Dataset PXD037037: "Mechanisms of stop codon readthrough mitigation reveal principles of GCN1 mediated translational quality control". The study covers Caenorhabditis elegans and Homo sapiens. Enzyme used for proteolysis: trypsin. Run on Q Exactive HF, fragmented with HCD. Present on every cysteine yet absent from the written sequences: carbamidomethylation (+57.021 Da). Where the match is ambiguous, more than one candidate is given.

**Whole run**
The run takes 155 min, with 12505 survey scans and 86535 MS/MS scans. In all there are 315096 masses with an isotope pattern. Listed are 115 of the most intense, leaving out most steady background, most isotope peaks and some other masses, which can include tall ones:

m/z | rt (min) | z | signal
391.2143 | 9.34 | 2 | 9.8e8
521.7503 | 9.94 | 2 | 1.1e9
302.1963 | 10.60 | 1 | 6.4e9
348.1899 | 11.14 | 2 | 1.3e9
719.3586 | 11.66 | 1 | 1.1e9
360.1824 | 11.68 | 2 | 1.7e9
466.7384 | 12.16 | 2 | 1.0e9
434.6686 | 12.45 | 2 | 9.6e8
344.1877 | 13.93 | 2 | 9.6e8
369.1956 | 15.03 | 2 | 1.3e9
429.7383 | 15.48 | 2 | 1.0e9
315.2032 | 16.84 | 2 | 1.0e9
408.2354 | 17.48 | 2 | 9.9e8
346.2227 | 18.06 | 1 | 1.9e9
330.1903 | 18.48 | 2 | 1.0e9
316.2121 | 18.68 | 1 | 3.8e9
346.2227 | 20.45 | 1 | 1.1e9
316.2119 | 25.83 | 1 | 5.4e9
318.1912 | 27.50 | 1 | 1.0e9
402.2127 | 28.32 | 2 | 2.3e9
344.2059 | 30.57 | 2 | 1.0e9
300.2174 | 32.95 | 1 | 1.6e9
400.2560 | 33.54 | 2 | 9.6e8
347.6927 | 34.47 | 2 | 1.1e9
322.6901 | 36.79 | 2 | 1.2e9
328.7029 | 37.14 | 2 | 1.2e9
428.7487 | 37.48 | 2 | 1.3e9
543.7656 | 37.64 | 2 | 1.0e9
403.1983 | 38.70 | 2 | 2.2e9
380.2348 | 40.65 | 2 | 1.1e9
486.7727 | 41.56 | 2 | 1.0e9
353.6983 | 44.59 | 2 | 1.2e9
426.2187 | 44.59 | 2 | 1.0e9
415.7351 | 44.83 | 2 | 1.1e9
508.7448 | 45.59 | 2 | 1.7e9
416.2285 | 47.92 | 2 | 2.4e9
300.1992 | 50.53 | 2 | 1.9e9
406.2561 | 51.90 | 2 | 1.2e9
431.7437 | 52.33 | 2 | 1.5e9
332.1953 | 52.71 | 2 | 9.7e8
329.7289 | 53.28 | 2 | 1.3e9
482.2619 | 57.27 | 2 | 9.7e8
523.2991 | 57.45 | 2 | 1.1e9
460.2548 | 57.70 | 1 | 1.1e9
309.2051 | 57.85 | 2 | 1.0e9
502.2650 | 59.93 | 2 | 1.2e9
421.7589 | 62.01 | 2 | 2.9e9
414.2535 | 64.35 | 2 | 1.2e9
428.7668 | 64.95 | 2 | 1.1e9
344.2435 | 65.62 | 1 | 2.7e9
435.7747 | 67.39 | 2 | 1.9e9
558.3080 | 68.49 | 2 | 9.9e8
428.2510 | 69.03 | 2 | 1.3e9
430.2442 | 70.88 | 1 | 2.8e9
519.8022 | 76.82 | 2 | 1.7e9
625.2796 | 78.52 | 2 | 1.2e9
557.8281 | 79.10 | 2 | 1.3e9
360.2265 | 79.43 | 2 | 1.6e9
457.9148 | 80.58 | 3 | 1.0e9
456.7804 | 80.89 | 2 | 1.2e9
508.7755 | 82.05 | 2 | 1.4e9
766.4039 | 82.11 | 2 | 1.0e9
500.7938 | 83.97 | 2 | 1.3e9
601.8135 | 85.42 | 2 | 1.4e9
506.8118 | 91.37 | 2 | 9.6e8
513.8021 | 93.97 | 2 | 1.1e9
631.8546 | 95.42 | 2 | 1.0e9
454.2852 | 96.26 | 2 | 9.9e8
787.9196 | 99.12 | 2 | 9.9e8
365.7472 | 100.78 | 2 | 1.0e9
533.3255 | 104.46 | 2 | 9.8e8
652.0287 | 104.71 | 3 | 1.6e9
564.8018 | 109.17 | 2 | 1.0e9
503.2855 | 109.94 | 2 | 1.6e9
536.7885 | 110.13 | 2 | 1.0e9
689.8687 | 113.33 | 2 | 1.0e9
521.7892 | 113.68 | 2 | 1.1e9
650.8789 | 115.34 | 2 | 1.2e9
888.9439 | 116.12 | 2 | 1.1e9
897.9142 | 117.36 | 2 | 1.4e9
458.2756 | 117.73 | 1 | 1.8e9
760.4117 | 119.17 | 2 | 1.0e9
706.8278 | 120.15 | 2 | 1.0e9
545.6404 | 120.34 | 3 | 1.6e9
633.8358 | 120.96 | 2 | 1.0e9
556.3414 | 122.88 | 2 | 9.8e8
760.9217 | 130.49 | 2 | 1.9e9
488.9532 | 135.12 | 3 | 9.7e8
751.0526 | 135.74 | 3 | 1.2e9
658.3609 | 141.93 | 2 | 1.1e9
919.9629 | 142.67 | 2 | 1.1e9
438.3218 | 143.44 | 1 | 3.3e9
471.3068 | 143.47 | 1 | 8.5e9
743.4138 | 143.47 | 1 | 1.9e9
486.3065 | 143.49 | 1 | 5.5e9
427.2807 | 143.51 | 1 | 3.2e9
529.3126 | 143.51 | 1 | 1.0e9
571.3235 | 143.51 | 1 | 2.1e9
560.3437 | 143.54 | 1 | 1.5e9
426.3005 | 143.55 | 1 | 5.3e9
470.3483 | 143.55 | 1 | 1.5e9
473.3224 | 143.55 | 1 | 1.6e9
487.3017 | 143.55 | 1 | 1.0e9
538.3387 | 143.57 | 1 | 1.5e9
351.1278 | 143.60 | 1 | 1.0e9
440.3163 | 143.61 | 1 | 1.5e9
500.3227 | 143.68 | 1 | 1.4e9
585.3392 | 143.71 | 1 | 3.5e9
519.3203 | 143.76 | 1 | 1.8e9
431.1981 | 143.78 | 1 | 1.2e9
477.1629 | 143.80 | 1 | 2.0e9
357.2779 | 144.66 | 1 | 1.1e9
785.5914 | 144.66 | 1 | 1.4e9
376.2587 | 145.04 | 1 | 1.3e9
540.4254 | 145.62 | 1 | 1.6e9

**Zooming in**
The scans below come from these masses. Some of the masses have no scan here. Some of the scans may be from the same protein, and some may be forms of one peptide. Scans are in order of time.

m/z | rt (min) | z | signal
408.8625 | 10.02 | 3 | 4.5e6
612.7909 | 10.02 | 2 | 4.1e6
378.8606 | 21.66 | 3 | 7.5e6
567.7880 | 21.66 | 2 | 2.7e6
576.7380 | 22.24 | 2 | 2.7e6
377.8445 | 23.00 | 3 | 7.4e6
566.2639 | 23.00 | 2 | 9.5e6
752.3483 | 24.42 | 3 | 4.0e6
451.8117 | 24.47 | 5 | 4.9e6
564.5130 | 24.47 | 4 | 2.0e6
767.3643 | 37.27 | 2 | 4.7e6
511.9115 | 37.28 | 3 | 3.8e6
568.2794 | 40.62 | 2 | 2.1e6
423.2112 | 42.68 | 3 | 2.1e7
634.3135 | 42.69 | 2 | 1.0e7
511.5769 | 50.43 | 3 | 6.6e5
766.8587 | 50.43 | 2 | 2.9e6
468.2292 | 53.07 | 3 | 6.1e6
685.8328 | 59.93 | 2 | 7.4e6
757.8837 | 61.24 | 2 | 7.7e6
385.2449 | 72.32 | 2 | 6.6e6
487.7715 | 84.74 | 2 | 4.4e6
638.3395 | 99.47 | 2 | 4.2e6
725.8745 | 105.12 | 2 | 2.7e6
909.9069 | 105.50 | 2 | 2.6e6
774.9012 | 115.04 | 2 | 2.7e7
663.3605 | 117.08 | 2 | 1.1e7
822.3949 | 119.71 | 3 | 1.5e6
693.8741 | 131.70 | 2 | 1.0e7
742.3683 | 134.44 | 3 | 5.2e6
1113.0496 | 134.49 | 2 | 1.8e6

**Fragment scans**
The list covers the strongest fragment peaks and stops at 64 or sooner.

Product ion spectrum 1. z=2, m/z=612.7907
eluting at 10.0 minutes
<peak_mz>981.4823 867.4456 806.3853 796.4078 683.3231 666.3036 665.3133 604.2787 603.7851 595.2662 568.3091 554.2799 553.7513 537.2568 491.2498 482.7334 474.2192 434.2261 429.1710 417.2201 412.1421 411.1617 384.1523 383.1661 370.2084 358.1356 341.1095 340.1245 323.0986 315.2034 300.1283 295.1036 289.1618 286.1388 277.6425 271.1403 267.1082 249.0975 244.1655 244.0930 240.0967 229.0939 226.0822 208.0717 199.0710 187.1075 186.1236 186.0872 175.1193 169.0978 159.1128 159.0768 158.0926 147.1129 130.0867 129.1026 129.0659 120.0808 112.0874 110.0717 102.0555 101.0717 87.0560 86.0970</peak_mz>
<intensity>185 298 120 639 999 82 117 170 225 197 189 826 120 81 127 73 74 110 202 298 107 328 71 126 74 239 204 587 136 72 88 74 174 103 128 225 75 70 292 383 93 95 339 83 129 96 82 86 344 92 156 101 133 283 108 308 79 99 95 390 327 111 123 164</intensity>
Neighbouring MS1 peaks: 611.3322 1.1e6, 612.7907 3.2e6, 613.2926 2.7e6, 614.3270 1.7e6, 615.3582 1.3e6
Candidate peptides:
- ENNAIEHQNR 99%
Source protein: Protein containing ALS2cr12 (ALS2CR12) signature (pals-26, Q17466)
Assigned peaks:
- 86.0970: immonium L/I
- 87.0560: immonium N
- 101.0717: immonium Q
- 102.0555: a1
- 110.0717: immonium H
- 112.0874: immonium R-NH3
- 158.0926: y1-NH3
- 175.1193: y1
- 186.0872: internal-NA
- 226.0822: b2-H2O
- 229.0939: internal-NN
- 244.0930: b2
- 249.0975: internal-EH-H2O
- 267.1082: internal-EH
- 289.1618: y2
- 300.1283: internal-NNA
- 340.1245: b3-H2O
- 341.1095: b3-NH3
- 358.1356: b3
- 411.1617: b4-H2O
- 412.1421: b4-NH3
- 417.2201: y3
- 429.1710: b4
- 434.2261: y7^2
- 482.7334: y8-NH3^2
- 491.2498: y8^2
- 537.2568: y4-NH3
- 554.2799: y4
- 603.7851: precursor-H2O^2
- 604.2787: precursor-NH3^2
- 665.3133: y5-H2O
- 683.3231: y5
- 796.4078: y6
- 867.4456: y7
- 981.4823: y8

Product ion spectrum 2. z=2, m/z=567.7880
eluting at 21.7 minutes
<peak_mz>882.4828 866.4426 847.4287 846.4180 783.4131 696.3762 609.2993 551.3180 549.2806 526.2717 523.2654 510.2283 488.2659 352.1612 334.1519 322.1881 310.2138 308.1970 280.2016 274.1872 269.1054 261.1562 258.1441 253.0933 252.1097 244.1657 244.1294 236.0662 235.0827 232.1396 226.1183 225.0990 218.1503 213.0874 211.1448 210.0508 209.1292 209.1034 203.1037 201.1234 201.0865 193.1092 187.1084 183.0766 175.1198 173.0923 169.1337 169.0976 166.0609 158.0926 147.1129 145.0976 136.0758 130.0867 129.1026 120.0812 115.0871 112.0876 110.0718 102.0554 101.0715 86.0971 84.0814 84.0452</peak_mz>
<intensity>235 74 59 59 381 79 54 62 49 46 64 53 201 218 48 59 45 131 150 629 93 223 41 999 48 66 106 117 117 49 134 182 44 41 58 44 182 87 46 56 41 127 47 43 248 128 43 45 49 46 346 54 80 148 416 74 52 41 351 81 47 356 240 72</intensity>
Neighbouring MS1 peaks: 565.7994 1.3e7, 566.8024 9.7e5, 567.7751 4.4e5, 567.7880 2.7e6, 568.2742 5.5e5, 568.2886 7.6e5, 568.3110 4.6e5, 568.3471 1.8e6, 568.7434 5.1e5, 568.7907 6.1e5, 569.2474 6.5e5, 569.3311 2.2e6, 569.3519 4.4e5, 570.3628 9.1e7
Candidate peptides:
- DHVSGLHDVR 99%
Source protein: Xylosylprotein 4-beta-galactosyltransferase (sqv-3, P34548)
Assigned peaks:
- 86.0971: immonium L/I
- 110.0718: immonium H
- 112.0876: immonium R-NH3
- 158.0926: y1-NH3
- 169.0976: internal-VS-H2O
- 175.1198: y1
- 187.1084: internal-VS
- 225.0990: a2
- 226.1183: internal-VSG-H2O
- 235.0827: b2-H2O
- 244.1294: internal-VSG
- 253.0933: b2
- 258.1441: internal-SGL
- 274.1872: y2
- 334.1519: b3-H2O
- 352.1612: b3
- 526.2717: y4
- 609.2993: b6
- 696.3762: y6
- 783.4131: y7
- 882.4828: y8

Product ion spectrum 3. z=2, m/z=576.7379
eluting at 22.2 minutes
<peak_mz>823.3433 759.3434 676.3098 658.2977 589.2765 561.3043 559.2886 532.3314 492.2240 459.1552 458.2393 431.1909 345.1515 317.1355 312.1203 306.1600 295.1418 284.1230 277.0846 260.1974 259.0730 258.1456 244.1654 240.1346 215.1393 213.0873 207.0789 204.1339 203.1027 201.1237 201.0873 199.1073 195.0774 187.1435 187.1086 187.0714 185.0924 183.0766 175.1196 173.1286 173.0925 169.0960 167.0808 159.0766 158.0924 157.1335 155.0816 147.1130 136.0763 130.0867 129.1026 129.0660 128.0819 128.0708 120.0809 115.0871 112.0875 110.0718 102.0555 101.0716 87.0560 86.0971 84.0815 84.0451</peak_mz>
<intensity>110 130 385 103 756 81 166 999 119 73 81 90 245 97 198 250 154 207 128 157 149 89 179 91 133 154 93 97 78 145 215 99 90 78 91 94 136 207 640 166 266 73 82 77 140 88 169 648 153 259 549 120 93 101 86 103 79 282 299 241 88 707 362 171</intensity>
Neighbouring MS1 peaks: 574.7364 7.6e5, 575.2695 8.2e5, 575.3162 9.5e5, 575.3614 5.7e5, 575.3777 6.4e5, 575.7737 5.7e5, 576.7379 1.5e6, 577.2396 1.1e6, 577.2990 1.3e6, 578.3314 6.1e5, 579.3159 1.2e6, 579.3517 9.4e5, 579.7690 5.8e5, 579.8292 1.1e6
Candidate peptides:
- EAEM(ox)SPGEMR 99%
Source protein: Large ribosomal subunit protein mL45 (mrpl-45, Q95Y71)
Assigned peaks:
- 84.0451: immonium E-H2O
- 102.0555: a1
- 112.0875: immonium R-NH3
- 158.0924: y1-NH3
- 173.0925: a2
- 175.1196: y1
- 183.0766: b2-H2O
- 201.0873: b2
- 284.1230: internal-PGE
- 295.1418: y5^2
- 306.1600: y2
- 312.1203: b3-H2O
- 459.1552: b4-H2O
- 492.2240: y4
- 589.2765: y5
- 658.2977: y6-H2O
- 676.3098: y6
- 759.3434: y7-CH4SO
- 823.3433: y7

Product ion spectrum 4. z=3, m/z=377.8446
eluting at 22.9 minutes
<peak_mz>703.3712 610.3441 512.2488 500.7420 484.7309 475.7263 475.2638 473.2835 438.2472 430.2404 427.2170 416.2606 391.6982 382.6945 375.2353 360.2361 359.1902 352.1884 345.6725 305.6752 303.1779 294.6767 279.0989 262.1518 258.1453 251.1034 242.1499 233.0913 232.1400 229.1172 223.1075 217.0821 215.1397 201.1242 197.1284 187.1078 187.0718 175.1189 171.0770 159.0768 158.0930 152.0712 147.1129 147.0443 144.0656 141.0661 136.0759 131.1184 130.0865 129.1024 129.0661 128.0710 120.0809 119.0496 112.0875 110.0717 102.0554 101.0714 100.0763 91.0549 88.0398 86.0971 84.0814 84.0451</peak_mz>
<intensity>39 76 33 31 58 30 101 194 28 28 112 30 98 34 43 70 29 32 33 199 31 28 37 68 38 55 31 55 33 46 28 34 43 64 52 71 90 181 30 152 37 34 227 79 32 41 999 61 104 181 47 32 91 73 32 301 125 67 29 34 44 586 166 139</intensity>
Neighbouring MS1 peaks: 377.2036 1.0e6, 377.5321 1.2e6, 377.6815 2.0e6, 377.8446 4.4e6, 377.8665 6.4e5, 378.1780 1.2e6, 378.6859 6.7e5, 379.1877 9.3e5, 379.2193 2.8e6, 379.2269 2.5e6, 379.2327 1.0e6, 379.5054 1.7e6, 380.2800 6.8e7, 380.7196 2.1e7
Candidate peptides:
- YDAGDHGLQR 99%
Source protein: Ubiquitin carboxyl-terminal hydrolase 7 (math-33, Q7JKC3)
Assigned peaks:
- 84.0451: immonium Q-NH3
- 86.0971: immonium L/I
- 88.0398: immonium D
- 101.0714: immonium Q
- 110.0717: immonium H
- 112.0875: immonium R-NH3
- 129.0661: internal-AG
- 136.0759: immonium Y
- 158.0930: y1-NH3
- 159.0768: internal-DA-CO
- 175.1189: y1
- 187.0718: internal-DA
- 242.1499: internal-LQ
- 251.1034: a2
- 279.0989: b2
- 303.1779: y2
- 305.6752: y5^2
- 382.6945: y7-H2O^2
- 391.6982: y7^2
- 416.2606: y3
- 427.2170: y8^2
- 473.2835: y4
- 475.7263: y9-H2O^2
- 484.7309: y9^2
- 610.3441: y5

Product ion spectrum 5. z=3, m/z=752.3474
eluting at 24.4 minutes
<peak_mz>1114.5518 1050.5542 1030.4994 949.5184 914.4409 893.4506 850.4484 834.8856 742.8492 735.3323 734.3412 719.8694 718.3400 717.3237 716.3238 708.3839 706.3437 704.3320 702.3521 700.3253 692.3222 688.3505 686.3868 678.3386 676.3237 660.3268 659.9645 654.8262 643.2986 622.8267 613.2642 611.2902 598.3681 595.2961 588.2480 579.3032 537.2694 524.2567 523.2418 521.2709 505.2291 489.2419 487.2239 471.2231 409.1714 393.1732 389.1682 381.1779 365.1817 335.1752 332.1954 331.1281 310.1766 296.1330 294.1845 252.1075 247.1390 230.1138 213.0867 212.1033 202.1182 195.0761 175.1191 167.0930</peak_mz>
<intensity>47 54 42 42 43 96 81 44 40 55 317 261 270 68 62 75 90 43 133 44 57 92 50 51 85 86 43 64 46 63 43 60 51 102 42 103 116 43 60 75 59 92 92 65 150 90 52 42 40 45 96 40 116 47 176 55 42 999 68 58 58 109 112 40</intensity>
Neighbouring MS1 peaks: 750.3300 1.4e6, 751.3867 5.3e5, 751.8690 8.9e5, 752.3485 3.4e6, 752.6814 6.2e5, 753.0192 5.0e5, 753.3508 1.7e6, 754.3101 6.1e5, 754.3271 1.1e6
Candidate peptides:
- LRDEELHHHDTGVEHDGMK 90%
Source protein: NADPH-dependent 3-demethoxyubiquinone 3-hydroxylase, mitochondrial (clk-1, P48376)
Assigned peaks:
- 335.1752: y3
- 487.2239: y9^2
- 613.2642: y11^2
- 643.2986: b5
- 692.3222: b11^2
- 834.8856: b14^2
- 893.4506: b7
- 1030.4994: b8

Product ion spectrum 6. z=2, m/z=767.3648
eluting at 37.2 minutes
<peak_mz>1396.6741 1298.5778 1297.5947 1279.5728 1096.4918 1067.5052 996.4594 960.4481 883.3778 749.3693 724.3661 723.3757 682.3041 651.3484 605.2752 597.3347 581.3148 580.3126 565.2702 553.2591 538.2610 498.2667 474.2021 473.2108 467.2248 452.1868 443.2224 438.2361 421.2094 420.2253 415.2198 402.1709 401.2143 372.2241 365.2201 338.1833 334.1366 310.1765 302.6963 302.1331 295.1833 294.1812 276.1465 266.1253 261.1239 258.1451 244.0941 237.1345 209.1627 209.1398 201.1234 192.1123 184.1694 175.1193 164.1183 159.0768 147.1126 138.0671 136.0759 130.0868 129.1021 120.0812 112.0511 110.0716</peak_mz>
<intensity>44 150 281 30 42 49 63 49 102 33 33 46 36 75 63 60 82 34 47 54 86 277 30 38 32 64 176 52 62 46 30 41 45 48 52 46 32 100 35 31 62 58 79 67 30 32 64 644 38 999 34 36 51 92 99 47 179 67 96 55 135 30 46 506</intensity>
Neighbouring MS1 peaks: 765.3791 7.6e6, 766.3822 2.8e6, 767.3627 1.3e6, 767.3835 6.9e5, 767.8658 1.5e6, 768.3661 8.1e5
Candidate peptides:
- HVTEAISNEDQYK 99%
Source protein: PH domain-containing protein (obr-3, Q8MPR9)
Assigned peaks:
- 110.0716: immonium H
- 129.1021: y1-H2O
- 130.0868: y1-NH3
- 136.0759: immonium Y
- 147.1126: y1
- 201.1234: internal-VT
- 209.1398: a2
- 237.1345: b2
- 244.0941: internal-NE
- 302.1331: internal-TEA
- 310.1765: y2
- 338.1833: b3
- 415.2198: internal-TEAI
- 420.2253: y3-H2O
- 421.2094: y3-NH3
- 438.2361: y3
- 467.2248: b4
- 538.2610: b5
- 553.2591: y4
- 651.3484: b6
- 682.3041: y5
- 883.3778: y7
- 996.4594: y8
- 1067.5052: y9
- 1096.4918: b10
- 1279.5728: y11-H2O
- 1297.5947: y11
- 1396.6741: y12
Likely co-fragmented peptide: SATGEEM(ox)TDVPPER, 2+, precursor 767.84. Ions: b2 159.0768, y1 175.1193, y3 401.2143, y4 498.2667, y5 597.3347, y8 960.4481

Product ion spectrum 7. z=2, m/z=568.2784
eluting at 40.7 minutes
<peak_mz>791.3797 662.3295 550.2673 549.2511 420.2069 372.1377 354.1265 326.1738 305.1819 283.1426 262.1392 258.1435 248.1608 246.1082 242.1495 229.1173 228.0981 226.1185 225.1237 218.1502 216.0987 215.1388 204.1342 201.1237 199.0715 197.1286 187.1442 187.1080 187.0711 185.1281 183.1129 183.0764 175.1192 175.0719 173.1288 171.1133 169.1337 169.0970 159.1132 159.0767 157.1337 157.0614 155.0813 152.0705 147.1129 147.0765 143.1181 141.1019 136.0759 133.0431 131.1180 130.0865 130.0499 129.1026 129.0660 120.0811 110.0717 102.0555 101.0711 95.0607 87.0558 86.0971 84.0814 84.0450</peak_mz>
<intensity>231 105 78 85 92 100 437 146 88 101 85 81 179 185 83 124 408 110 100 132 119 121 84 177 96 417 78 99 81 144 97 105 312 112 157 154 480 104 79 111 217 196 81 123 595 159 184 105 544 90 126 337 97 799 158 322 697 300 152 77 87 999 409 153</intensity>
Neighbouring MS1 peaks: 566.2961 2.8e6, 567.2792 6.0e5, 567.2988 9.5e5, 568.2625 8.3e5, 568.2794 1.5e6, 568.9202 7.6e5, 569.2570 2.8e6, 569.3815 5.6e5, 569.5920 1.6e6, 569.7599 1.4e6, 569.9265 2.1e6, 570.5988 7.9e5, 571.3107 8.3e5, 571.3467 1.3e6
Candidate peptides:
- SSAVELEDASK 98%
Source protein: Dynactin subunit 1 (dnc-1, E2JKZ0)
Assigned peaks:
- 84.0450: immonium E-H2O
- 84.0814: immonium K-NH3
- 86.0971: immonium L/I
- 102.0555: immonium E
- 129.1026: y1-H2O
- 130.0865: y1-NH3
- 147.0765: a2
- 147.1129: y1
- 157.0614: b2-H2O
- 175.0719: b2
- 228.0981: b3-H2O
- 246.1082: b3
- 258.1435: internal-SAV
- 305.1819: y3
- 420.2069: y4
- 549.2511: y5
- 662.3295: y6
- 791.3797: y7

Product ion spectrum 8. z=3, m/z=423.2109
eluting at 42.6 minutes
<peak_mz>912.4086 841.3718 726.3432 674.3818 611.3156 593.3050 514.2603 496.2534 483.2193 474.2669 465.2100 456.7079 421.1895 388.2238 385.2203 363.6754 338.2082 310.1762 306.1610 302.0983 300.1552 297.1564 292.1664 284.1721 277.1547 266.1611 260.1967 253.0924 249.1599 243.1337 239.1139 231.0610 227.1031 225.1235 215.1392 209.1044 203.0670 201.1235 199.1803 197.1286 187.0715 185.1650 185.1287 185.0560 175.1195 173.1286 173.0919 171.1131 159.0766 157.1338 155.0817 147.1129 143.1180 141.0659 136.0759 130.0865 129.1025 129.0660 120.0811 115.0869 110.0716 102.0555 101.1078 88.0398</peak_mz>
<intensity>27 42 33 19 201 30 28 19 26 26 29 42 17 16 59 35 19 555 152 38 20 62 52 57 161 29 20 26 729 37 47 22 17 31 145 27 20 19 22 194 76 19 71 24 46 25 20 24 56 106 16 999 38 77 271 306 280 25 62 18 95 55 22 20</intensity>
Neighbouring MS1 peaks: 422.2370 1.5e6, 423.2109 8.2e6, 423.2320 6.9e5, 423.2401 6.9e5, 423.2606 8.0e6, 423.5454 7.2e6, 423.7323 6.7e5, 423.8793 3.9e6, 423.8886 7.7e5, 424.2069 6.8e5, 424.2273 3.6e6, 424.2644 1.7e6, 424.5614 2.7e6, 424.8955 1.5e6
Candidate peptides:
- ELLADDPETHK 99%
Source protein: NADPH-dependent 3-demethoxyubiquinone 3-hydroxylase, mitochondrial (clk-1, P48376)
Assigned peaks:
- 88.0398: immonium D
- 101.1078: immonium K
- 102.0555: a1
- 110.0716: immonium H
- 129.1025: y1-H2O
- 130.0865: y1-NH3
- 147.1129: y1
- 157.1338: internal-LA-CO
- 159.0766: internal-AD-CO
- 185.1287: internal-LA
- 187.0715: internal-AD
- 203.0670: internal-DD-CO
- 215.1392: a2
- 225.1235: b2-H2O
- 227.1031: internal-PE
- 231.0610: internal-DD
- 239.1139: internal-TH
- 243.1337: b2
- 266.1611: y2-H2O
- 284.1721: y2
- 297.1564: y5-H2O^2
- 300.1552: internal-LAD
- 302.0983: internal-ADD
- 306.1610: y5^2
- 338.2082: b3-H2O
- 363.6754: y6^2
- 385.2203: y3
- 421.1895: y7^2
- 456.7079: y8^2
- 465.2100: internal-PETH
- 496.2534: y4-H2O
- 514.2603: y4
- 593.3050: y5-H2O
- 611.3156: y5
- 726.3432: y6
- 841.3718: y7
- 912.4086: y8

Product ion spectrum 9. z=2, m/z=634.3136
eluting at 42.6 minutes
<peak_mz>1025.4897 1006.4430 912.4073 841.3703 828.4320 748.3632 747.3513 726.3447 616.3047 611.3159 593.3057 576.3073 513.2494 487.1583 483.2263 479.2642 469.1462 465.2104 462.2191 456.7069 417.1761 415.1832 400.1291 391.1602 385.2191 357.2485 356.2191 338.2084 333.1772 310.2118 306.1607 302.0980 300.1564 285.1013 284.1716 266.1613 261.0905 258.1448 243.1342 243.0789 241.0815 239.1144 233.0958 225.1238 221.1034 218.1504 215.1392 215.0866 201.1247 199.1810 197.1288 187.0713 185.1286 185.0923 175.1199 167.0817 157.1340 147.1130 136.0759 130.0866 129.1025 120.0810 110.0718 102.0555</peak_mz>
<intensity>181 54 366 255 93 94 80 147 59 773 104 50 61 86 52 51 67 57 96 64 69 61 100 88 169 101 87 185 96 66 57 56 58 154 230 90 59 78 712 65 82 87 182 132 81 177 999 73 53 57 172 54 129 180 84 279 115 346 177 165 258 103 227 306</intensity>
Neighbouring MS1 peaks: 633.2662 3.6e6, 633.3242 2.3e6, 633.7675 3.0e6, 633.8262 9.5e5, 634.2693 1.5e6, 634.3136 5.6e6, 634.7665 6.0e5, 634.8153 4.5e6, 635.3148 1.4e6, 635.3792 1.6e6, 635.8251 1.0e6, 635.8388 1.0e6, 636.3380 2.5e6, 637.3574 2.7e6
The same neutral mass as scan 8, at another charge and at about the same time. The peaks in common include that scan's y2, y3, y5, y5^2, y6, y7, y8 and y8^2.
Candidate peptides:
- ELLADDPETHK 99%
Source protein: NADPH-dependent 3-demethoxyubiquinone 3-hydroxylase, mitochondrial (clk-1, P48376)
Assigned peaks:
- 102.0555: a1
- 110.0718: immonium H
- 129.1025: y1-H2O
- 130.0866: y1-NH3
- 147.1130: y1
- 157.1340: internal-LA-CO
- 185.1286: internal-LA
- 187.0713: internal-AD
- 215.1392: a2
- 221.1034: internal-TH-H2O
- 225.1238: b2-H2O
- 239.1144: internal-TH
- 243.1342: b2
- 266.1613: y2-H2O
- 284.1716: y2
- 300.1564: internal-LAD
- 302.0980: internal-ADD
- 306.1607: y5^2
- 338.2084: b3-H2O
- 356.2191: b3
- 385.2191: y3
- 415.1832: internal-LADD
- 456.7069: y8^2
- 465.2104: internal-PETH
- 513.2494: y9^2
- 593.3057: y5-H2O
- 611.3159: y5
- 726.3447: y6
- 841.3703: y7
- 912.4073: y8
- 1025.4897: y9

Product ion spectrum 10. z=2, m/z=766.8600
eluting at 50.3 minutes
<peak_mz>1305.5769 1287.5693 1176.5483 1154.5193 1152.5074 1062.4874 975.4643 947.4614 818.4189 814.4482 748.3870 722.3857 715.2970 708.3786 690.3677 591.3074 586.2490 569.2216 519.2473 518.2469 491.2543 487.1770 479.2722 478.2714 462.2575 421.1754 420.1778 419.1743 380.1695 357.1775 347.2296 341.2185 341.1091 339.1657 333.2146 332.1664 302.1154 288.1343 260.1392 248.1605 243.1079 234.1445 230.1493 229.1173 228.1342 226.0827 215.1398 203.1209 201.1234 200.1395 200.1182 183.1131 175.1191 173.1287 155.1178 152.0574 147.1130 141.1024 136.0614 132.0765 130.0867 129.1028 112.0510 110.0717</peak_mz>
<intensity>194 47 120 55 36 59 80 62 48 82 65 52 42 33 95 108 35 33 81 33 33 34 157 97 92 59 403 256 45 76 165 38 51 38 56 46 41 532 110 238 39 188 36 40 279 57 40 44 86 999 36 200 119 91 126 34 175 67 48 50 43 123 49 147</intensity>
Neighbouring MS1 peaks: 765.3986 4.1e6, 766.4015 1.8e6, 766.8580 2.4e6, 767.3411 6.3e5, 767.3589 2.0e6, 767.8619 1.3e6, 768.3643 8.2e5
Candidate peptides:
- NIENDEQVEEVSK 99%
Source protein: Signal recognition particle 14 kDa protein (CELE_F25G6.9, O16928)
Assigned peaks:
- 129.1028: y1-H2O
- 130.0867: y1-NH3
- 147.1130: y1
- 200.1395: a2
- 228.1342: b2
- 234.1445: y2
- 333.2146: y3
- 339.1657: b3-H2O
- 357.1775: b3
- 462.2575: y4
- 487.1770: internal-NDEQ
- 569.2216: b5-NH3
- 586.2490: b5
- 591.3074: y5
- 690.3677: y6
- 715.2970: b6
- 818.4189: y7
- 947.4614: y8
- 1062.4874: y9
- 1176.5483: y10
- 1287.5693: y11-H2O
- 1305.5769: y11

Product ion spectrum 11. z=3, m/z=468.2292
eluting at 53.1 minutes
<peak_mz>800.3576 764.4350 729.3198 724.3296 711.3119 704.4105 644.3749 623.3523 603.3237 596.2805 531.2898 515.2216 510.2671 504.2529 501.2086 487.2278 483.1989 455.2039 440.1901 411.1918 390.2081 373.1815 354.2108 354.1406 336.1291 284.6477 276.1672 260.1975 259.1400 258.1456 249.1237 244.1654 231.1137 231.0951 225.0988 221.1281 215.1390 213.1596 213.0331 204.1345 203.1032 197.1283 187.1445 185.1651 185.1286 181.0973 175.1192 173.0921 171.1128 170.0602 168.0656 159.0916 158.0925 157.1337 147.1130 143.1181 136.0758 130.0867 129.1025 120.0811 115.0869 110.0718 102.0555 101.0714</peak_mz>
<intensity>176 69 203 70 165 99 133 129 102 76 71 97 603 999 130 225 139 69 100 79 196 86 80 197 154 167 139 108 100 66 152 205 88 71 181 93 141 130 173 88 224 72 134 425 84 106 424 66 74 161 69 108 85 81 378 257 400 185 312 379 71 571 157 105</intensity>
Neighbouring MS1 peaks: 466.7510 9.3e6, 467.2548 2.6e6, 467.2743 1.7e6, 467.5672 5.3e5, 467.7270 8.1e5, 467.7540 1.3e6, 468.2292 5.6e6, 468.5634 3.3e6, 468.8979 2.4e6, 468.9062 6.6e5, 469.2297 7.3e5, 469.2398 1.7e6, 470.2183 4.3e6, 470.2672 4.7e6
Candidate peptides:
- ESHFIDAVNNTR 99%
Source protein: Protein containing ALS2cr12 (ALS2CR12) signature (pals-26, Q17466)
Assigned peaks:
- 102.0555: a1
- 110.0718: immonium H
- 120.0811: immonium F
- 143.1181: internal-AV-CO
- 158.0925: y1-NH3
- 171.1128: internal-AV
- 175.1192: y1
- 225.0988: internal-SH
- 259.1400: y2-NH3
- 276.1672: y2
- 336.1291: b3-H2O
- 354.1406: b3
- 373.1815: y3-NH3
- 390.2081: y3
- 483.1989: b4-H2O
- 487.2278: y4-NH3
- 501.2086: b4
- 504.2529: y4
- 596.2805: b5-H2O
- 603.3237: y5
- 711.3119: b6-H2O
- 729.3198: b6
- 800.3576: b7

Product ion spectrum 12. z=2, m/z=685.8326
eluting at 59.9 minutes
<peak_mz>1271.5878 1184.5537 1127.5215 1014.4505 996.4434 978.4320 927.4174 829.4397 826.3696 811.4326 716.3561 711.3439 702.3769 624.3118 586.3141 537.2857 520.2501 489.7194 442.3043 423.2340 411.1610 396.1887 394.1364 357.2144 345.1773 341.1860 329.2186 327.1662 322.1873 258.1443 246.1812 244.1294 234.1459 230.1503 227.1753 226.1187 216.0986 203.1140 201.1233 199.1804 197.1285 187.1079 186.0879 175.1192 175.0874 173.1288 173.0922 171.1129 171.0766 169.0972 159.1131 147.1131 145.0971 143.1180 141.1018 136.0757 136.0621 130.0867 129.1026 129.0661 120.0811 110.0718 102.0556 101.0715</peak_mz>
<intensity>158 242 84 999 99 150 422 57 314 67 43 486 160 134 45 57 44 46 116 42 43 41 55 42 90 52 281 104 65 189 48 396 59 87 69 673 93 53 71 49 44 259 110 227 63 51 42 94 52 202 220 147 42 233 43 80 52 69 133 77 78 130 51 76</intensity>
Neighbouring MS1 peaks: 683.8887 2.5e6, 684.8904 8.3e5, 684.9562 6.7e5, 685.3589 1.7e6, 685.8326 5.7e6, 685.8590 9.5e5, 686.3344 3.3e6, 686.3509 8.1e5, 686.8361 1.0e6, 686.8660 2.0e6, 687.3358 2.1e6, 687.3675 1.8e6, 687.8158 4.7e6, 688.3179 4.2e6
Candidate peptides:
- VSGLSTDSSNTFR 99%
Source protein: Xylosylprotein 4-beta-galactosyltransferase (sqv-3, P34548)
Assigned peaks:
- 120.0811: immonium F
- 143.1180: internal-GL-CO
- 159.1131: a2
- 169.0972: b2-H2O
- 171.1129: internal-GL
- 173.1288: internal-LS-CO
- 175.1192: y1
- 187.1079: b2
- 201.1233: internal-LS
- 216.0986: internal-NT
- 226.1187: b3-H2O
- 244.1294: b3
- 258.1443: internal-SGL
- 322.1873: y2
- 329.2186: a4
- 345.1773: internal-SGLS
- 357.2144: b4
- 423.2340: y3
- 520.2501: y4-NH3
- 624.3118: y5
- 711.3439: y6
- 826.3696: y7
- 927.4174: y8
- 996.4434: y9-H2O
- 1014.4505: y9
- 1184.5537: y11
- 1271.5878: y12

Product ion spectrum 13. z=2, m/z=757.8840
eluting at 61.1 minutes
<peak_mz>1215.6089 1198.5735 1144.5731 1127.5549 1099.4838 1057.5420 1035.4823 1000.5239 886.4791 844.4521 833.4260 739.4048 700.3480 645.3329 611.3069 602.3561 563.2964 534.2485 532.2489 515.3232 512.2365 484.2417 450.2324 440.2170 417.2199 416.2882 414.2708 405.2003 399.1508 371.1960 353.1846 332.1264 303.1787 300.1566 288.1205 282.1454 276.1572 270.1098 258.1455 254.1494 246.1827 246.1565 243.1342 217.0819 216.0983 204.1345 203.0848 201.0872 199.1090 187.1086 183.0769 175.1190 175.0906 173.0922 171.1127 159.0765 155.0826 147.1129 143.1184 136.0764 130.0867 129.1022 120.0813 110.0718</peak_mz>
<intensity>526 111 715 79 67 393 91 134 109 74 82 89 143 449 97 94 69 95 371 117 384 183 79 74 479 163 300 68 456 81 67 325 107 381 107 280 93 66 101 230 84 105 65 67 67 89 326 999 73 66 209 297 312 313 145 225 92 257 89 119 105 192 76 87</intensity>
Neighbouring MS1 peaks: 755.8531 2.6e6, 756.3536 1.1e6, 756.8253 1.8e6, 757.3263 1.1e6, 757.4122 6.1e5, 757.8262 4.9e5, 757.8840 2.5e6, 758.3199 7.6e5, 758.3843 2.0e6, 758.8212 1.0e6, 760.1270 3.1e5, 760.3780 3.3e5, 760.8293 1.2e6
Candidate peptides:
- EAVASGNQLLDNQR 99%
Source protein: Protein containing ALS2cr12 (ALS2CR12) signature (pals-26, Q17466)
Assigned peaks:
- 143.1184: internal-AV-CO
- 159.0765: internal-AS
- 171.1127: internal-AV
- 173.0922: a2
- 175.1190: y1
- 183.0769: b2-H2O
- 201.0872: b2
- 216.0983: internal-ASG
- 258.1455: internal-VAS
- 282.1454: b3-H2O
- 300.1566: b3
- 303.1787: y2
- 353.1846: b4-H2O
- 371.1960: b4
- 417.2199: y3
- 440.2170: b5-H2O
- 532.2489: y4
- 645.3329: y5
- 886.4791: y7
- 1000.5239: y8
- 1057.5420: y9
- 1127.5549: y10-NH3
- 1144.5731: y10
- 1198.5735: y11-NH3
- 1215.6089: y11

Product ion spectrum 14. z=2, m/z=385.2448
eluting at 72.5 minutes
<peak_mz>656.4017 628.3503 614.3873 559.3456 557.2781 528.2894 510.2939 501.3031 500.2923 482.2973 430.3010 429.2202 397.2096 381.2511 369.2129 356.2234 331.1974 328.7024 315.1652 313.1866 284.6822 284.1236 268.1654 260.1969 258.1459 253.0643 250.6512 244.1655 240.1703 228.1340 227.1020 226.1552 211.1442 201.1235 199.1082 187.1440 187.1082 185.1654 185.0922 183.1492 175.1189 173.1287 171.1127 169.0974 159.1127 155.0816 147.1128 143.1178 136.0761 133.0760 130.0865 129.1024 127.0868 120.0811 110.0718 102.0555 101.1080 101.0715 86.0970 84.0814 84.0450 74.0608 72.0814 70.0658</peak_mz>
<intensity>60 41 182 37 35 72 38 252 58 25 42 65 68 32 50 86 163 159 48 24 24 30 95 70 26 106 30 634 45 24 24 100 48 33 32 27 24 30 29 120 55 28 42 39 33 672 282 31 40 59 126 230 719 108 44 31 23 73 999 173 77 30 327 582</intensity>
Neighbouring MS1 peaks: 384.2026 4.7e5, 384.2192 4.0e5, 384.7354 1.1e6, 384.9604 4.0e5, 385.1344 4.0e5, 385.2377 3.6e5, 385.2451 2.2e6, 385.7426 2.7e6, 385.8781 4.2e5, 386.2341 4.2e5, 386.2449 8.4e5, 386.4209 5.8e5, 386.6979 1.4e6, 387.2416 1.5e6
Candidate peptides:
- LPEGILK 90%
Source protein: Signal recognition particle 14 kDa protein (CELE_F25G6.9, O16928)
Assigned peaks:
- 70.0658: immonium P
- 84.0450: immonium E-H2O
- 84.0814: immonium K-NH3
- 86.0970: immonium L/I
- 101.1080: immonium K
- 102.0555: immonium E
- 129.1024: y1-H2O
- 130.0865: y1-NH3
- 147.1128: y1
- 183.1492: a2
- 211.1442: b2
- 260.1969: y2
- 284.1236: internal-PEG
- 328.7024: y6^2
- 369.2129: a4
- 397.2096: b4
- 430.3010: y4
- 482.2973: a5
- 510.2939: b5
- 559.3456: y5
- 656.4017: y6

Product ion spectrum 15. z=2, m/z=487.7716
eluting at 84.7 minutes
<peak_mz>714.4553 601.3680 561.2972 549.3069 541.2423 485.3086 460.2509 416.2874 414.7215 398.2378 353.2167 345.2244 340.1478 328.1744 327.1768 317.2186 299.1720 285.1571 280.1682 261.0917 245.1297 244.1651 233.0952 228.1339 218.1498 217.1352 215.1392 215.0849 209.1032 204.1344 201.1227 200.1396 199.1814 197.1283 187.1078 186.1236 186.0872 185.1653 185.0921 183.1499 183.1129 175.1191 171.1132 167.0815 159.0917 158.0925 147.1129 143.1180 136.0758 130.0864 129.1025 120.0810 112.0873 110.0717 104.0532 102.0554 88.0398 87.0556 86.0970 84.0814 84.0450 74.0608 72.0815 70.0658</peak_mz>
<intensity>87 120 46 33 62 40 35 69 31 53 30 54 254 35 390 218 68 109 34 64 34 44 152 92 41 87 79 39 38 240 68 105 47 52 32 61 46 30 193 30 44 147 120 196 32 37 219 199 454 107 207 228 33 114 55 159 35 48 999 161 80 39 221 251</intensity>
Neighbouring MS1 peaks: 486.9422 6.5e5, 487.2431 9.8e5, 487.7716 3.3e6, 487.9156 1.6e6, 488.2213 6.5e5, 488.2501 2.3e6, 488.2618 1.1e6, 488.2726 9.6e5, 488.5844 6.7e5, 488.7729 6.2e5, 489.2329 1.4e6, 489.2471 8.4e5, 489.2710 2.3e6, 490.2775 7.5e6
Candidate peptides:
- EMINAVLGK 99%
Source protein: Dynactin subunit 1 (dnc-1, E2JKZ0)
Assigned peaks:
- 72.0815: immonium V
- 84.0450: immonium E-H2O
- 84.0814: immonium K-NH3
- 86.0970: immonium L/I
- 87.0556: immonium N
- 102.0554: a1
- 104.0532: immonium M
- 129.1025: y1-H2O
- 130.0864: y1-NH3
- 147.1129: y1
- 186.1236: y2-H2O
- 187.1078: y2-NH3
- 204.1344: y2
- 233.0952: a2
- 244.1651: y5^2
- 261.0917: b2
- 285.1571: internal-NAV
- 299.1720: internal-INA
- 317.2186: y3
- 398.2378: internal-INAV
- 416.2874: y4
- 541.2423: b5-H2O
- 601.3680: y6
- 714.4553: y7

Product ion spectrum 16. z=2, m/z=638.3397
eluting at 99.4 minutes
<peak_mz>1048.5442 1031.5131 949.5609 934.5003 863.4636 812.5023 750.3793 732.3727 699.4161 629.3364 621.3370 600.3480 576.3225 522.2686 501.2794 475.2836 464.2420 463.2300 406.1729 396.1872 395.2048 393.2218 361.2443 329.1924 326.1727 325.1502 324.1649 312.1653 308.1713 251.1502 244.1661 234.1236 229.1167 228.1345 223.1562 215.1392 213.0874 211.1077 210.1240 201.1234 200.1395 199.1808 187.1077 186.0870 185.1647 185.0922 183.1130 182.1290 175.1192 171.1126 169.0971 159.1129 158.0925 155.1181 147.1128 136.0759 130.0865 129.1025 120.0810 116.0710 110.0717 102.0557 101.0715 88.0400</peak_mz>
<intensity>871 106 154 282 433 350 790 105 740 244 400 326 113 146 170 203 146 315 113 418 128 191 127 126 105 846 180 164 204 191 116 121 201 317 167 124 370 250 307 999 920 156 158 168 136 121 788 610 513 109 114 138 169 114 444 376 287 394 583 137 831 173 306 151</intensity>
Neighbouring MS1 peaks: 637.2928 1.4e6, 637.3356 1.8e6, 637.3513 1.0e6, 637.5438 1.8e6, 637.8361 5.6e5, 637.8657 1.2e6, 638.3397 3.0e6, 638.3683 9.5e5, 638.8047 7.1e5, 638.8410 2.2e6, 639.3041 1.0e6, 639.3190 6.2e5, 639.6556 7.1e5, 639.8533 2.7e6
Candidate peptides:
- QVNAIEVEFAR 99%
Source protein: Dynactin subunit 1 (dnc-1, E2JKZ0)
Assigned peaks:
- 101.0715: a1
- 102.0557: immonium E
- 120.0810: immonium F
- 158.0925: y1-NH3
- 175.1192: y1
- 186.0870: internal-NA
- 200.1395: a2
- 201.1234: internal-EV-CO
- 210.1240: b2-H2O
- 211.1077: b2-NH3
- 228.1345: b2
- 229.1167: internal-EV
- 324.1649: b3-H2O
- 325.1502: b3-NH3
- 393.2218: y3
- 395.2048: b4-H2O
- 396.1872: b4-NH3
- 522.2686: y4
- 621.3370: y5
- 629.3364: precursor-H2O^2
- 732.3727: y6-H2O
- 750.3793: y6
- 863.4636: y7
- 934.5003: y8
- 1031.5131: y9-NH3
- 1048.5442: y9

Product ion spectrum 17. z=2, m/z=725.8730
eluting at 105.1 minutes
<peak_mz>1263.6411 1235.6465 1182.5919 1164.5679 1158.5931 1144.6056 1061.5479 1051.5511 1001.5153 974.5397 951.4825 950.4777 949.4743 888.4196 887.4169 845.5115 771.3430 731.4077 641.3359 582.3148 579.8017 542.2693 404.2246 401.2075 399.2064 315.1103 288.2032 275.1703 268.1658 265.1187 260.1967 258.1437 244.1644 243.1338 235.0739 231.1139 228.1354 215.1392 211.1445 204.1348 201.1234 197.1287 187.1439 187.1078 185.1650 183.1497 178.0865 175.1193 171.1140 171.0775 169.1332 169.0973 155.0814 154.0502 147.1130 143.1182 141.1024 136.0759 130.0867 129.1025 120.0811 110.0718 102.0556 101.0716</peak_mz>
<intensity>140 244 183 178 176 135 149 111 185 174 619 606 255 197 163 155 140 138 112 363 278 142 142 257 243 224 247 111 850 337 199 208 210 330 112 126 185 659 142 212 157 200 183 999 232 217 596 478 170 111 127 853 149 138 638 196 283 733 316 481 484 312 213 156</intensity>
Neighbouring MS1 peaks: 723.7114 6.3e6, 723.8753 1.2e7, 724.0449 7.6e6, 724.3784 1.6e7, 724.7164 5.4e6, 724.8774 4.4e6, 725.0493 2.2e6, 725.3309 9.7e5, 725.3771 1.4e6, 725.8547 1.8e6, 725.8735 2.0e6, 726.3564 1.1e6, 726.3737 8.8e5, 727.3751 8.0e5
Candidate peptides:
- LESM(ox)ETELEILK 90%
Source protein: Dynactin subunit 1 (dnc-1, E2JKZ0)
Assigned peaks:
- 102.0556: immonium E
- 129.1025: y1-H2O
- 130.0867: y1-NH3
- 147.1130: y1
- 215.1392: a2
- 243.1338: b2
- 260.1967: y2
- 974.5397: y8
- 1144.6056: y10-CH4SO

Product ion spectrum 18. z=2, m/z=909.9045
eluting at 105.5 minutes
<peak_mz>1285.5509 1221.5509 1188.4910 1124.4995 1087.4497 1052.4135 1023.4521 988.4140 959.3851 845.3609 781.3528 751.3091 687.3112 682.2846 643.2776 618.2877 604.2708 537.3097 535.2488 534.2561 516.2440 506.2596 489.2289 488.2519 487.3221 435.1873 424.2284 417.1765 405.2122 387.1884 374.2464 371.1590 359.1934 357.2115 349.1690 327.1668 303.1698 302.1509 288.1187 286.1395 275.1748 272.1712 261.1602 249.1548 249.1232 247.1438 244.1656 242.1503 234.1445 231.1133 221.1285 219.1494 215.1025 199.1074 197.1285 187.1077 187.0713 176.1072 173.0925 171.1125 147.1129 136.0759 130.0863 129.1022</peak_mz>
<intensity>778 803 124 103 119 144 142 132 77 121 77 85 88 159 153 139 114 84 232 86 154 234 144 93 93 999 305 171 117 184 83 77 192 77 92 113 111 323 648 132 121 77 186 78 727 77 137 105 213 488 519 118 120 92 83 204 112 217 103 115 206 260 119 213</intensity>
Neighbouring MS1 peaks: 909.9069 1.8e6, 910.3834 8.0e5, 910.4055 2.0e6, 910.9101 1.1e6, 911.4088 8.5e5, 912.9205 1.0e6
Candidate peptides:
- FTADVPTGANYM(ox)WDSK 99%
Source protein: Ubiquitin carboxyl-terminal hydrolase 7 (math-33, Q7JKC3)
Assigned peaks:
- 129.1022: y1-H2O
- 130.0863: y1-NH3
- 136.0759: immonium Y
- 147.1129: y1
- 171.1125: internal-PT-CO
- 173.0925: internal-TA
- 187.0713: internal-AD
- 187.1077: internal-DV-CO
- 197.1285: internal-VP
- 199.1074: internal-PT
- 215.1025: internal-DV
- 221.1285: a2
- 231.1133: b2-H2O
- 234.1445: y2
- 249.1232: b2
- 286.1395: internal-ADV
- 288.1187: internal-TAD
- 302.1509: b3-H2O
- 327.1668: internal-PTGA
- 349.1690: y3
- 387.1884: internal-TADV
- 417.1765: b4-H2O
- 435.1873: b4
- 506.2596: a5
- 516.2440: b5-H2O
- 534.2561: b5
- 535.2488: y4
- 604.2708: internal-PTGANY
- 618.2877: y5-CH4SO
- 643.2776: y11^2
- 682.2846: y5
- 781.3528: y6-CH4SO
- 959.3851: y7
- 1023.4521: y9-CH4SO
- 1087.4497: y9
- 1124.4995: y10-CH4SO
- 1188.4910: y10
- 1221.5509: y11-CH4SO
- 1285.5509: y11

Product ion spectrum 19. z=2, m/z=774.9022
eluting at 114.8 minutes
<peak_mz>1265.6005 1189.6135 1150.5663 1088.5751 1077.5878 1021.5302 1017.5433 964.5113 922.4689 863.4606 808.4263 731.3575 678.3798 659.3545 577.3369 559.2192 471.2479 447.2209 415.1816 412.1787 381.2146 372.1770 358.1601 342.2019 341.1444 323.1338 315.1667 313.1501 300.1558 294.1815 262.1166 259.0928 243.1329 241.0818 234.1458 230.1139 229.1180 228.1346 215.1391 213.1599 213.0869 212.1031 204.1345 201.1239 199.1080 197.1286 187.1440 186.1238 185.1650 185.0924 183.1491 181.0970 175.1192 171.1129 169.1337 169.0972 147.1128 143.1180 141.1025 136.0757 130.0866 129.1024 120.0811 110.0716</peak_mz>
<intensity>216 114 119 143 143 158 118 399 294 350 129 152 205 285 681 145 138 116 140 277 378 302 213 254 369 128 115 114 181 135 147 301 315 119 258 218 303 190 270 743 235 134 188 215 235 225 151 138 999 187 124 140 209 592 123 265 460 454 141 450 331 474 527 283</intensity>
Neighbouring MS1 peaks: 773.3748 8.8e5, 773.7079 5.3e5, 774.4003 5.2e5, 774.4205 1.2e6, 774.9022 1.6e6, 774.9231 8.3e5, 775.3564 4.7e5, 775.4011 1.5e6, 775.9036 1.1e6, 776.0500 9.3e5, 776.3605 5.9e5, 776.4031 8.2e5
Candidate peptides:
- AVIDEVNANSELFK 99%
Source protein: long-chain-fatty-acid--CoA ligase (acs-17, Q18660)
Assigned peaks:
- 120.0811: immonium F
- 129.1024: y1-H2O
- 130.0866: y1-NH3
- 143.1180: a2
- 147.1128: y1
- 171.1129: b2
- 294.1815: y2
- 358.1601: internal-IDE
- 381.2146: b4-H2O
- 808.4263: y7
- 922.4689: y8
- 1021.5302: y9
- 1150.5663: y10
- 1265.6005: y11

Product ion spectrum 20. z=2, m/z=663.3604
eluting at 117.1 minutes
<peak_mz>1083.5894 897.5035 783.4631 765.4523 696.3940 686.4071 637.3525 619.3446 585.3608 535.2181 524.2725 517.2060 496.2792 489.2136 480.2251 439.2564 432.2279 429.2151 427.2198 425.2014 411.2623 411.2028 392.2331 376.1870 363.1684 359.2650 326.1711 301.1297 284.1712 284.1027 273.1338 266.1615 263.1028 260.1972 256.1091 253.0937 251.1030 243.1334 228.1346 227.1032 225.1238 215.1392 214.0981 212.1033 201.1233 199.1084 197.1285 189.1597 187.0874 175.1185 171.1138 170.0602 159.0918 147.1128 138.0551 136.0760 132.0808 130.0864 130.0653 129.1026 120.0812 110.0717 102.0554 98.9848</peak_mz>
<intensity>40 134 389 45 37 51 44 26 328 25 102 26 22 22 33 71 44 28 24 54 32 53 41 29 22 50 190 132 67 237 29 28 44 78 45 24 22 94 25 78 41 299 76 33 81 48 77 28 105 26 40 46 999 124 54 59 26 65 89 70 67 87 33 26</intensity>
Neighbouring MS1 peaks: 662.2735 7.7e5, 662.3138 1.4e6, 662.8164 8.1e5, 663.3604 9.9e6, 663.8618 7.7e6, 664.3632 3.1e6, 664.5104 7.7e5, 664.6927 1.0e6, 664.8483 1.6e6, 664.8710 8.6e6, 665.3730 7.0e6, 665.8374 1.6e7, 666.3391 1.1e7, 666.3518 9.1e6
Candidate peptides:
- ELWNPTPEVIK 99%
Source protein: PH domain-containing protein (obr-3, Q8MPR9)
Assigned peaks:
- 102.0554: a1
- 129.1026: y1-H2O
- 130.0864: y1-NH3
- 147.1128: y1
- 159.0918: immonium W
- 171.1138: internal-PT-CO
- 199.1084: internal-PT
- 212.1033: internal-NP
- 215.1392: a2
- 225.1238: b2-H2O
- 227.1032: internal-PE
- 243.1334: b2
- 260.1972: y2
- 273.1338: internal-WN-CO
- 301.1297: internal-WN
- 326.1711: internal-PEV
- 359.2650: y3
- 392.2331: y7^2
- 411.2028: b3-H2O
- 425.2014: internal-PTPE
- 427.2198: internal-TPEV
- 429.2151: b3
- 439.2564: internal-PEVI
- 524.2725: internal-PTPEV
- 585.3608: y5
- 637.3525: internal-PTPEVI
- 686.4071: y6
- 765.4523: y7-H2O
- 783.4631: y7
- 897.5035: y8
- 1083.5894: y9

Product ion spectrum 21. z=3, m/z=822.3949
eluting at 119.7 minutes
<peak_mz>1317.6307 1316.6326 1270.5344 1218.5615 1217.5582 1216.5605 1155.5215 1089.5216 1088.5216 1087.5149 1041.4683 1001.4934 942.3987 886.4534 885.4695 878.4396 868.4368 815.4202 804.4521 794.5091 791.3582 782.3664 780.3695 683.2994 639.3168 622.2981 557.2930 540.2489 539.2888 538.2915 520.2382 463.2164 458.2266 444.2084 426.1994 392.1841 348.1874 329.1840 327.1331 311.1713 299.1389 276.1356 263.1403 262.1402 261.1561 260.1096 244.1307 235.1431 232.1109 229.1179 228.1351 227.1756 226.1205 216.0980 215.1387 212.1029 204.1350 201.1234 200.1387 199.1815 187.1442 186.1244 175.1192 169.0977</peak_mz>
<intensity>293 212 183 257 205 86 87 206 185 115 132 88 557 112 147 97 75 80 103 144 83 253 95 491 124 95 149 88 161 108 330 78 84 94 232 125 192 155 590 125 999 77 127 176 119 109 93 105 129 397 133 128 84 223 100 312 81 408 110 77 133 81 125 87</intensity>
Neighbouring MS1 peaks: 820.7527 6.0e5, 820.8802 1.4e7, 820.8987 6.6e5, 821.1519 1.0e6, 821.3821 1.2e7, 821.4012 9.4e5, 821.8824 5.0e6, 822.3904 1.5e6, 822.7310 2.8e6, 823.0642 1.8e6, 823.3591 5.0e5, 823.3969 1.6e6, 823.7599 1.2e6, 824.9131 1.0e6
Candidate peptides:
- VETNLLTNPNVDNVCVYGDSNK 99%
Source protein: long-chain-fatty-acid--CoA ligase (acs-17, Q18660)
Assigned peaks:
- 201.1234: a2
- 229.1179: b2
- 232.1109: y4^2
- 244.1307: y2-NH3
- 261.1561: y2
- 311.1713: internal-PNV
- 329.1840: internal-TNL
- 348.1874: y3
- 426.1994: b4-H2O
- 444.2084: b4
- 458.2266: internal-ETNL
- 463.2164: y4
- 520.2382: y5
- 557.2930: b5
- 683.2994: y6
- 782.3664: y7
- 868.4368: b8-NH3
- 885.4695: b8
- 942.3987: y8
- 1041.4683: y9
- 1270.5344: y11

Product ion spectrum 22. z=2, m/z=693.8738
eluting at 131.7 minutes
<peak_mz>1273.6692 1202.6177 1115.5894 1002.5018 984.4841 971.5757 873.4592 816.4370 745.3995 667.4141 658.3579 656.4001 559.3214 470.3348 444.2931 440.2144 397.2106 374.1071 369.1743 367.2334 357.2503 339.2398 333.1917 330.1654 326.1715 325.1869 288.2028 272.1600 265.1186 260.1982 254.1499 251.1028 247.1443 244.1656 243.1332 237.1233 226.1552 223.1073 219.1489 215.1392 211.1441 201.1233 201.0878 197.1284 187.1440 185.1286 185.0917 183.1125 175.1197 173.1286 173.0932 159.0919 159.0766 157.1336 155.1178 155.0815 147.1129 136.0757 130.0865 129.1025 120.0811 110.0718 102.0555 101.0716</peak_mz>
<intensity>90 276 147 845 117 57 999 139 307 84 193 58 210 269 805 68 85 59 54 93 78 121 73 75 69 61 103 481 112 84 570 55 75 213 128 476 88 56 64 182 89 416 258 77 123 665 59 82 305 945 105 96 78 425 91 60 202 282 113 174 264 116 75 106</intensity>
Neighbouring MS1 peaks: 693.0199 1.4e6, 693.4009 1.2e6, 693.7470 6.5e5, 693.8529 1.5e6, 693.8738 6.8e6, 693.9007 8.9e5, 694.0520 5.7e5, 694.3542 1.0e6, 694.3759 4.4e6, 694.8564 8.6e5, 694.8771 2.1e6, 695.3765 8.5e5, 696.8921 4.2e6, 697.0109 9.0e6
Candidate peptides:
- LASIEGAWDGVIR 99%
Source protein: PH domain-containing protein (obr-3, Q8MPR9)
Assigned peaks:
- 102.0555: immonium E
- 157.1336: a2
- 159.0766: internal-AS
- 159.0919: immonium W
- 173.1286: internal-SI-CO
- 175.1197: y1
- 183.1125: internal-SI-H2O
- 185.1286: b2
- 201.1233: internal-SI
- 215.1392: internal-IE-CO
- 243.1332: internal-IE
- 244.1656: a3
- 254.1499: b3-H2O
- 272.1600: b3
- 288.2028: y2
- 330.1654: internal-SIE
- 367.2334: b4-H2O
- 444.2931: y4
- 559.3214: y5
- 745.3995: y6
- 816.4370: y7
- 873.4592: y8
- 984.4841: y9-H2O
- 1002.5018: y9
- 1115.5894: y10
- 1202.6177: y11

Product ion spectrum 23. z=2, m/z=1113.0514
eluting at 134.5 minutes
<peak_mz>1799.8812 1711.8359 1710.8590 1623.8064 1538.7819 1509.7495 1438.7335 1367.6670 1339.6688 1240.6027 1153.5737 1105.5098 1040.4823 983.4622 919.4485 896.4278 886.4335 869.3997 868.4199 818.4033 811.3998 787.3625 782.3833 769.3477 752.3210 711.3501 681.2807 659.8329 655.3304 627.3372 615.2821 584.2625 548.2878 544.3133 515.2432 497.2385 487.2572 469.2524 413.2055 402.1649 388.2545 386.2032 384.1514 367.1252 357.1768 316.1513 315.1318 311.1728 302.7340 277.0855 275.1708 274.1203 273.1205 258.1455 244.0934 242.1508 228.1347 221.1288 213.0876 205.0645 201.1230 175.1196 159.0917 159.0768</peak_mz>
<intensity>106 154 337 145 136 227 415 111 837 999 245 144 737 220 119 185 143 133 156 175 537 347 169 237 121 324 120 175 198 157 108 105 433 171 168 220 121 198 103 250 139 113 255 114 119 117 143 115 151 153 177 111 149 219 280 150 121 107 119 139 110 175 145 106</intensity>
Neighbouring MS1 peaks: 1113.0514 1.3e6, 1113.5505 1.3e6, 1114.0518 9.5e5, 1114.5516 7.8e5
Candidate peptides:
- SAGGELSNAVVSLGSNAYCLQK 99%
Source protein: Protein containing ALS2cr12 (ALS2CR12) signature (pals-26, Q17466)
Assigned peaks:
- 159.0768: b2
- 201.1230: internal-LS
- 242.1508: internal-LQ
- 244.0934: internal-GGE
- 258.1455: y2-NH3
- 273.1205: b4
- 274.1203: internal-CL
- 275.1708: y2
- 315.1318: internal-AGGE
- 357.1768: internal-GGEL
- 384.1514: b5-H2O
- 386.2032: internal-LSNA
- 388.2545: y3
- 402.1649: b5
- 497.2385: b6-H2O
- 515.2432: b6
- 548.2878: y4
- 584.2625: b7-H2O
- 711.3501: y5
- 769.3477: b9-H2O
- 782.3833: y6
- 787.3625: b9
- 868.4199: b10-H2O
- 869.3997: b10-NH3
- 886.4335: b10
- 896.4278: y7
- 983.4622: y8
- 1040.4823: y9
- 1153.5737: y10
- 1240.6027: y11
- 1339.6688: y12
- 1438.7335: y13
- 1509.7495: y14
- 1623.8064: y15
- 1710.8590: y16

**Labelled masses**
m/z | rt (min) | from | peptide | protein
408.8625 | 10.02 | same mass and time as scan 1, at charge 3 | ENNAIEHQNR | pals-26
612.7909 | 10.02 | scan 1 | ENNAIEHQNR | pals-26
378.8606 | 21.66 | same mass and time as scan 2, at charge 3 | DHVSGLHDVR | sqv-3
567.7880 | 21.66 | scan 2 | DHVSGLHDVR | sqv-3
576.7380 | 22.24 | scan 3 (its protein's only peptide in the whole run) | EAEM(ox)SPGEMR | mrpl-45 (rests on one peptide)
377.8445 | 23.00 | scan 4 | YDAGDHGLQR | math-33
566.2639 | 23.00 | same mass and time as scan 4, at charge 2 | YDAGDHGLQR | math-33
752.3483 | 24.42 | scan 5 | LRDEELHHHDTGVEHDGMK | clk-1
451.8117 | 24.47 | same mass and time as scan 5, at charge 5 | LRDEELHHHDTGVEHDGMK | clk-1
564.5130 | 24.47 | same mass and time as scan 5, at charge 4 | LRDEELHHHDTGVEHDGMK | clk-1
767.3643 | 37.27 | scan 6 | HVTEAISNEDQYK | obr-3
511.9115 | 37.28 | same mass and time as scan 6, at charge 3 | HVTEAISNEDQYK | obr-3
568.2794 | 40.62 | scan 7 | SSAVELEDASK | dnc-1
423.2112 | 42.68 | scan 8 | ELLADDPETHK | clk-1
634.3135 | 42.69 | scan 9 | ELLADDPETHK | clk-1
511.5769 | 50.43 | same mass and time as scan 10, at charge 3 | NIENDEQVEEVSK | Signal recognition particle 14 kDa protein (O16928)
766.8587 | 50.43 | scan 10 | NIENDEQVEEVSK | Signal recognition particle 14 kDa protein (O16928)
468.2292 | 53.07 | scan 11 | ESHFIDAVNNTR | pals-26
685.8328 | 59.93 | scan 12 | VSGLSTDSSNTFR | sqv-3
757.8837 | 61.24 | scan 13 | EAVASGNQLLDNQR | pals-26
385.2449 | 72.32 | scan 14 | LPEGILK | Signal recognition particle 14 kDa protein (O16928)
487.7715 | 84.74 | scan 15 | EMINAVLGK | dnc-1
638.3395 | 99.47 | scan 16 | QVNAIEVEFAR | dnc-1
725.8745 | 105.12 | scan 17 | LESM(ox)ETELEILK | dnc-1
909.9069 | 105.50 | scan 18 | FTADVPTGANYM(ox)WDSK | math-33
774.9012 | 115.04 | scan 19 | AVIDEVNANSELFK | acs-17
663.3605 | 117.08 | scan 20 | ELWNPTPEVIK | obr-3
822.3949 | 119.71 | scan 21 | VETNLLTNPNVDNVCVYGDSNK | acs-17
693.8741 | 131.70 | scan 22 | LASIEGAWDGVIR | obr-3
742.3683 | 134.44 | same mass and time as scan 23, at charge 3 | SAGGELSNAVVSLGSNAYCLQK | pals-26
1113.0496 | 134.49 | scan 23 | SAGGELSNAVVSLGSNAYCLQK | pals-26

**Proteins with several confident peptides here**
- Scans 1, 11, 13 and 23: 4 peptides of Protein containing ALS2cr12 (ALS2CR12) signature (pals-26, Q17466). These scans cover residues 99-112, 199-208 and 233-266 of its 431 residues.
- Scans 2 and 12: 2 peptides of Xylosylprotein 4-beta-galactosyltransferase (sqv-3, P34548). These scans cover residues 205-217 and 245-254 of its 289 residues.
- Scans 4 and 18: 2 peptides of Ubiquitin carboxyl-terminal hydrolase 7 (math-33, Q7JKC3). These scans cover residues 172-187 and 358-367 of its 1135 residues.
- Scans 5, 8 and 9: 2 peptides of NADPH-dependent 3-demethoxyubiquinone 3-hydroxylase, mitochondrial (clk-1, P48376). These scans cover residues 125-135 and 144-162 of its 187 residues.
- Scans 6, 20 and 22: 3 peptides of PH domain-containing protein (obr-3, Q8MPR9). These scans cover residues 530-542, 551-561 and 585-597 of its 770 residues.
- Scans 7, 15, 16 and 17: 4 peptides of Dynactin subunit 1 (dnc-1, E2JKZ0). These scans cover residues 65-75, 434-445, 680-690 and 977-985 of its 1351 residues.
- Scans 10 and 14: 2 peptides of Signal recognition particle 14 kDa protein (CELE_F25G6.9, O16928). These scans cover residues 778-790 and 998-1004 of its 1373 residues.
- Scans 19 and 21: 2 peptides of long-chain-fatty-acid--CoA ligase (acs-17, Q18660). These scans cover residues 395-408 and 597-618 of its 718 residues.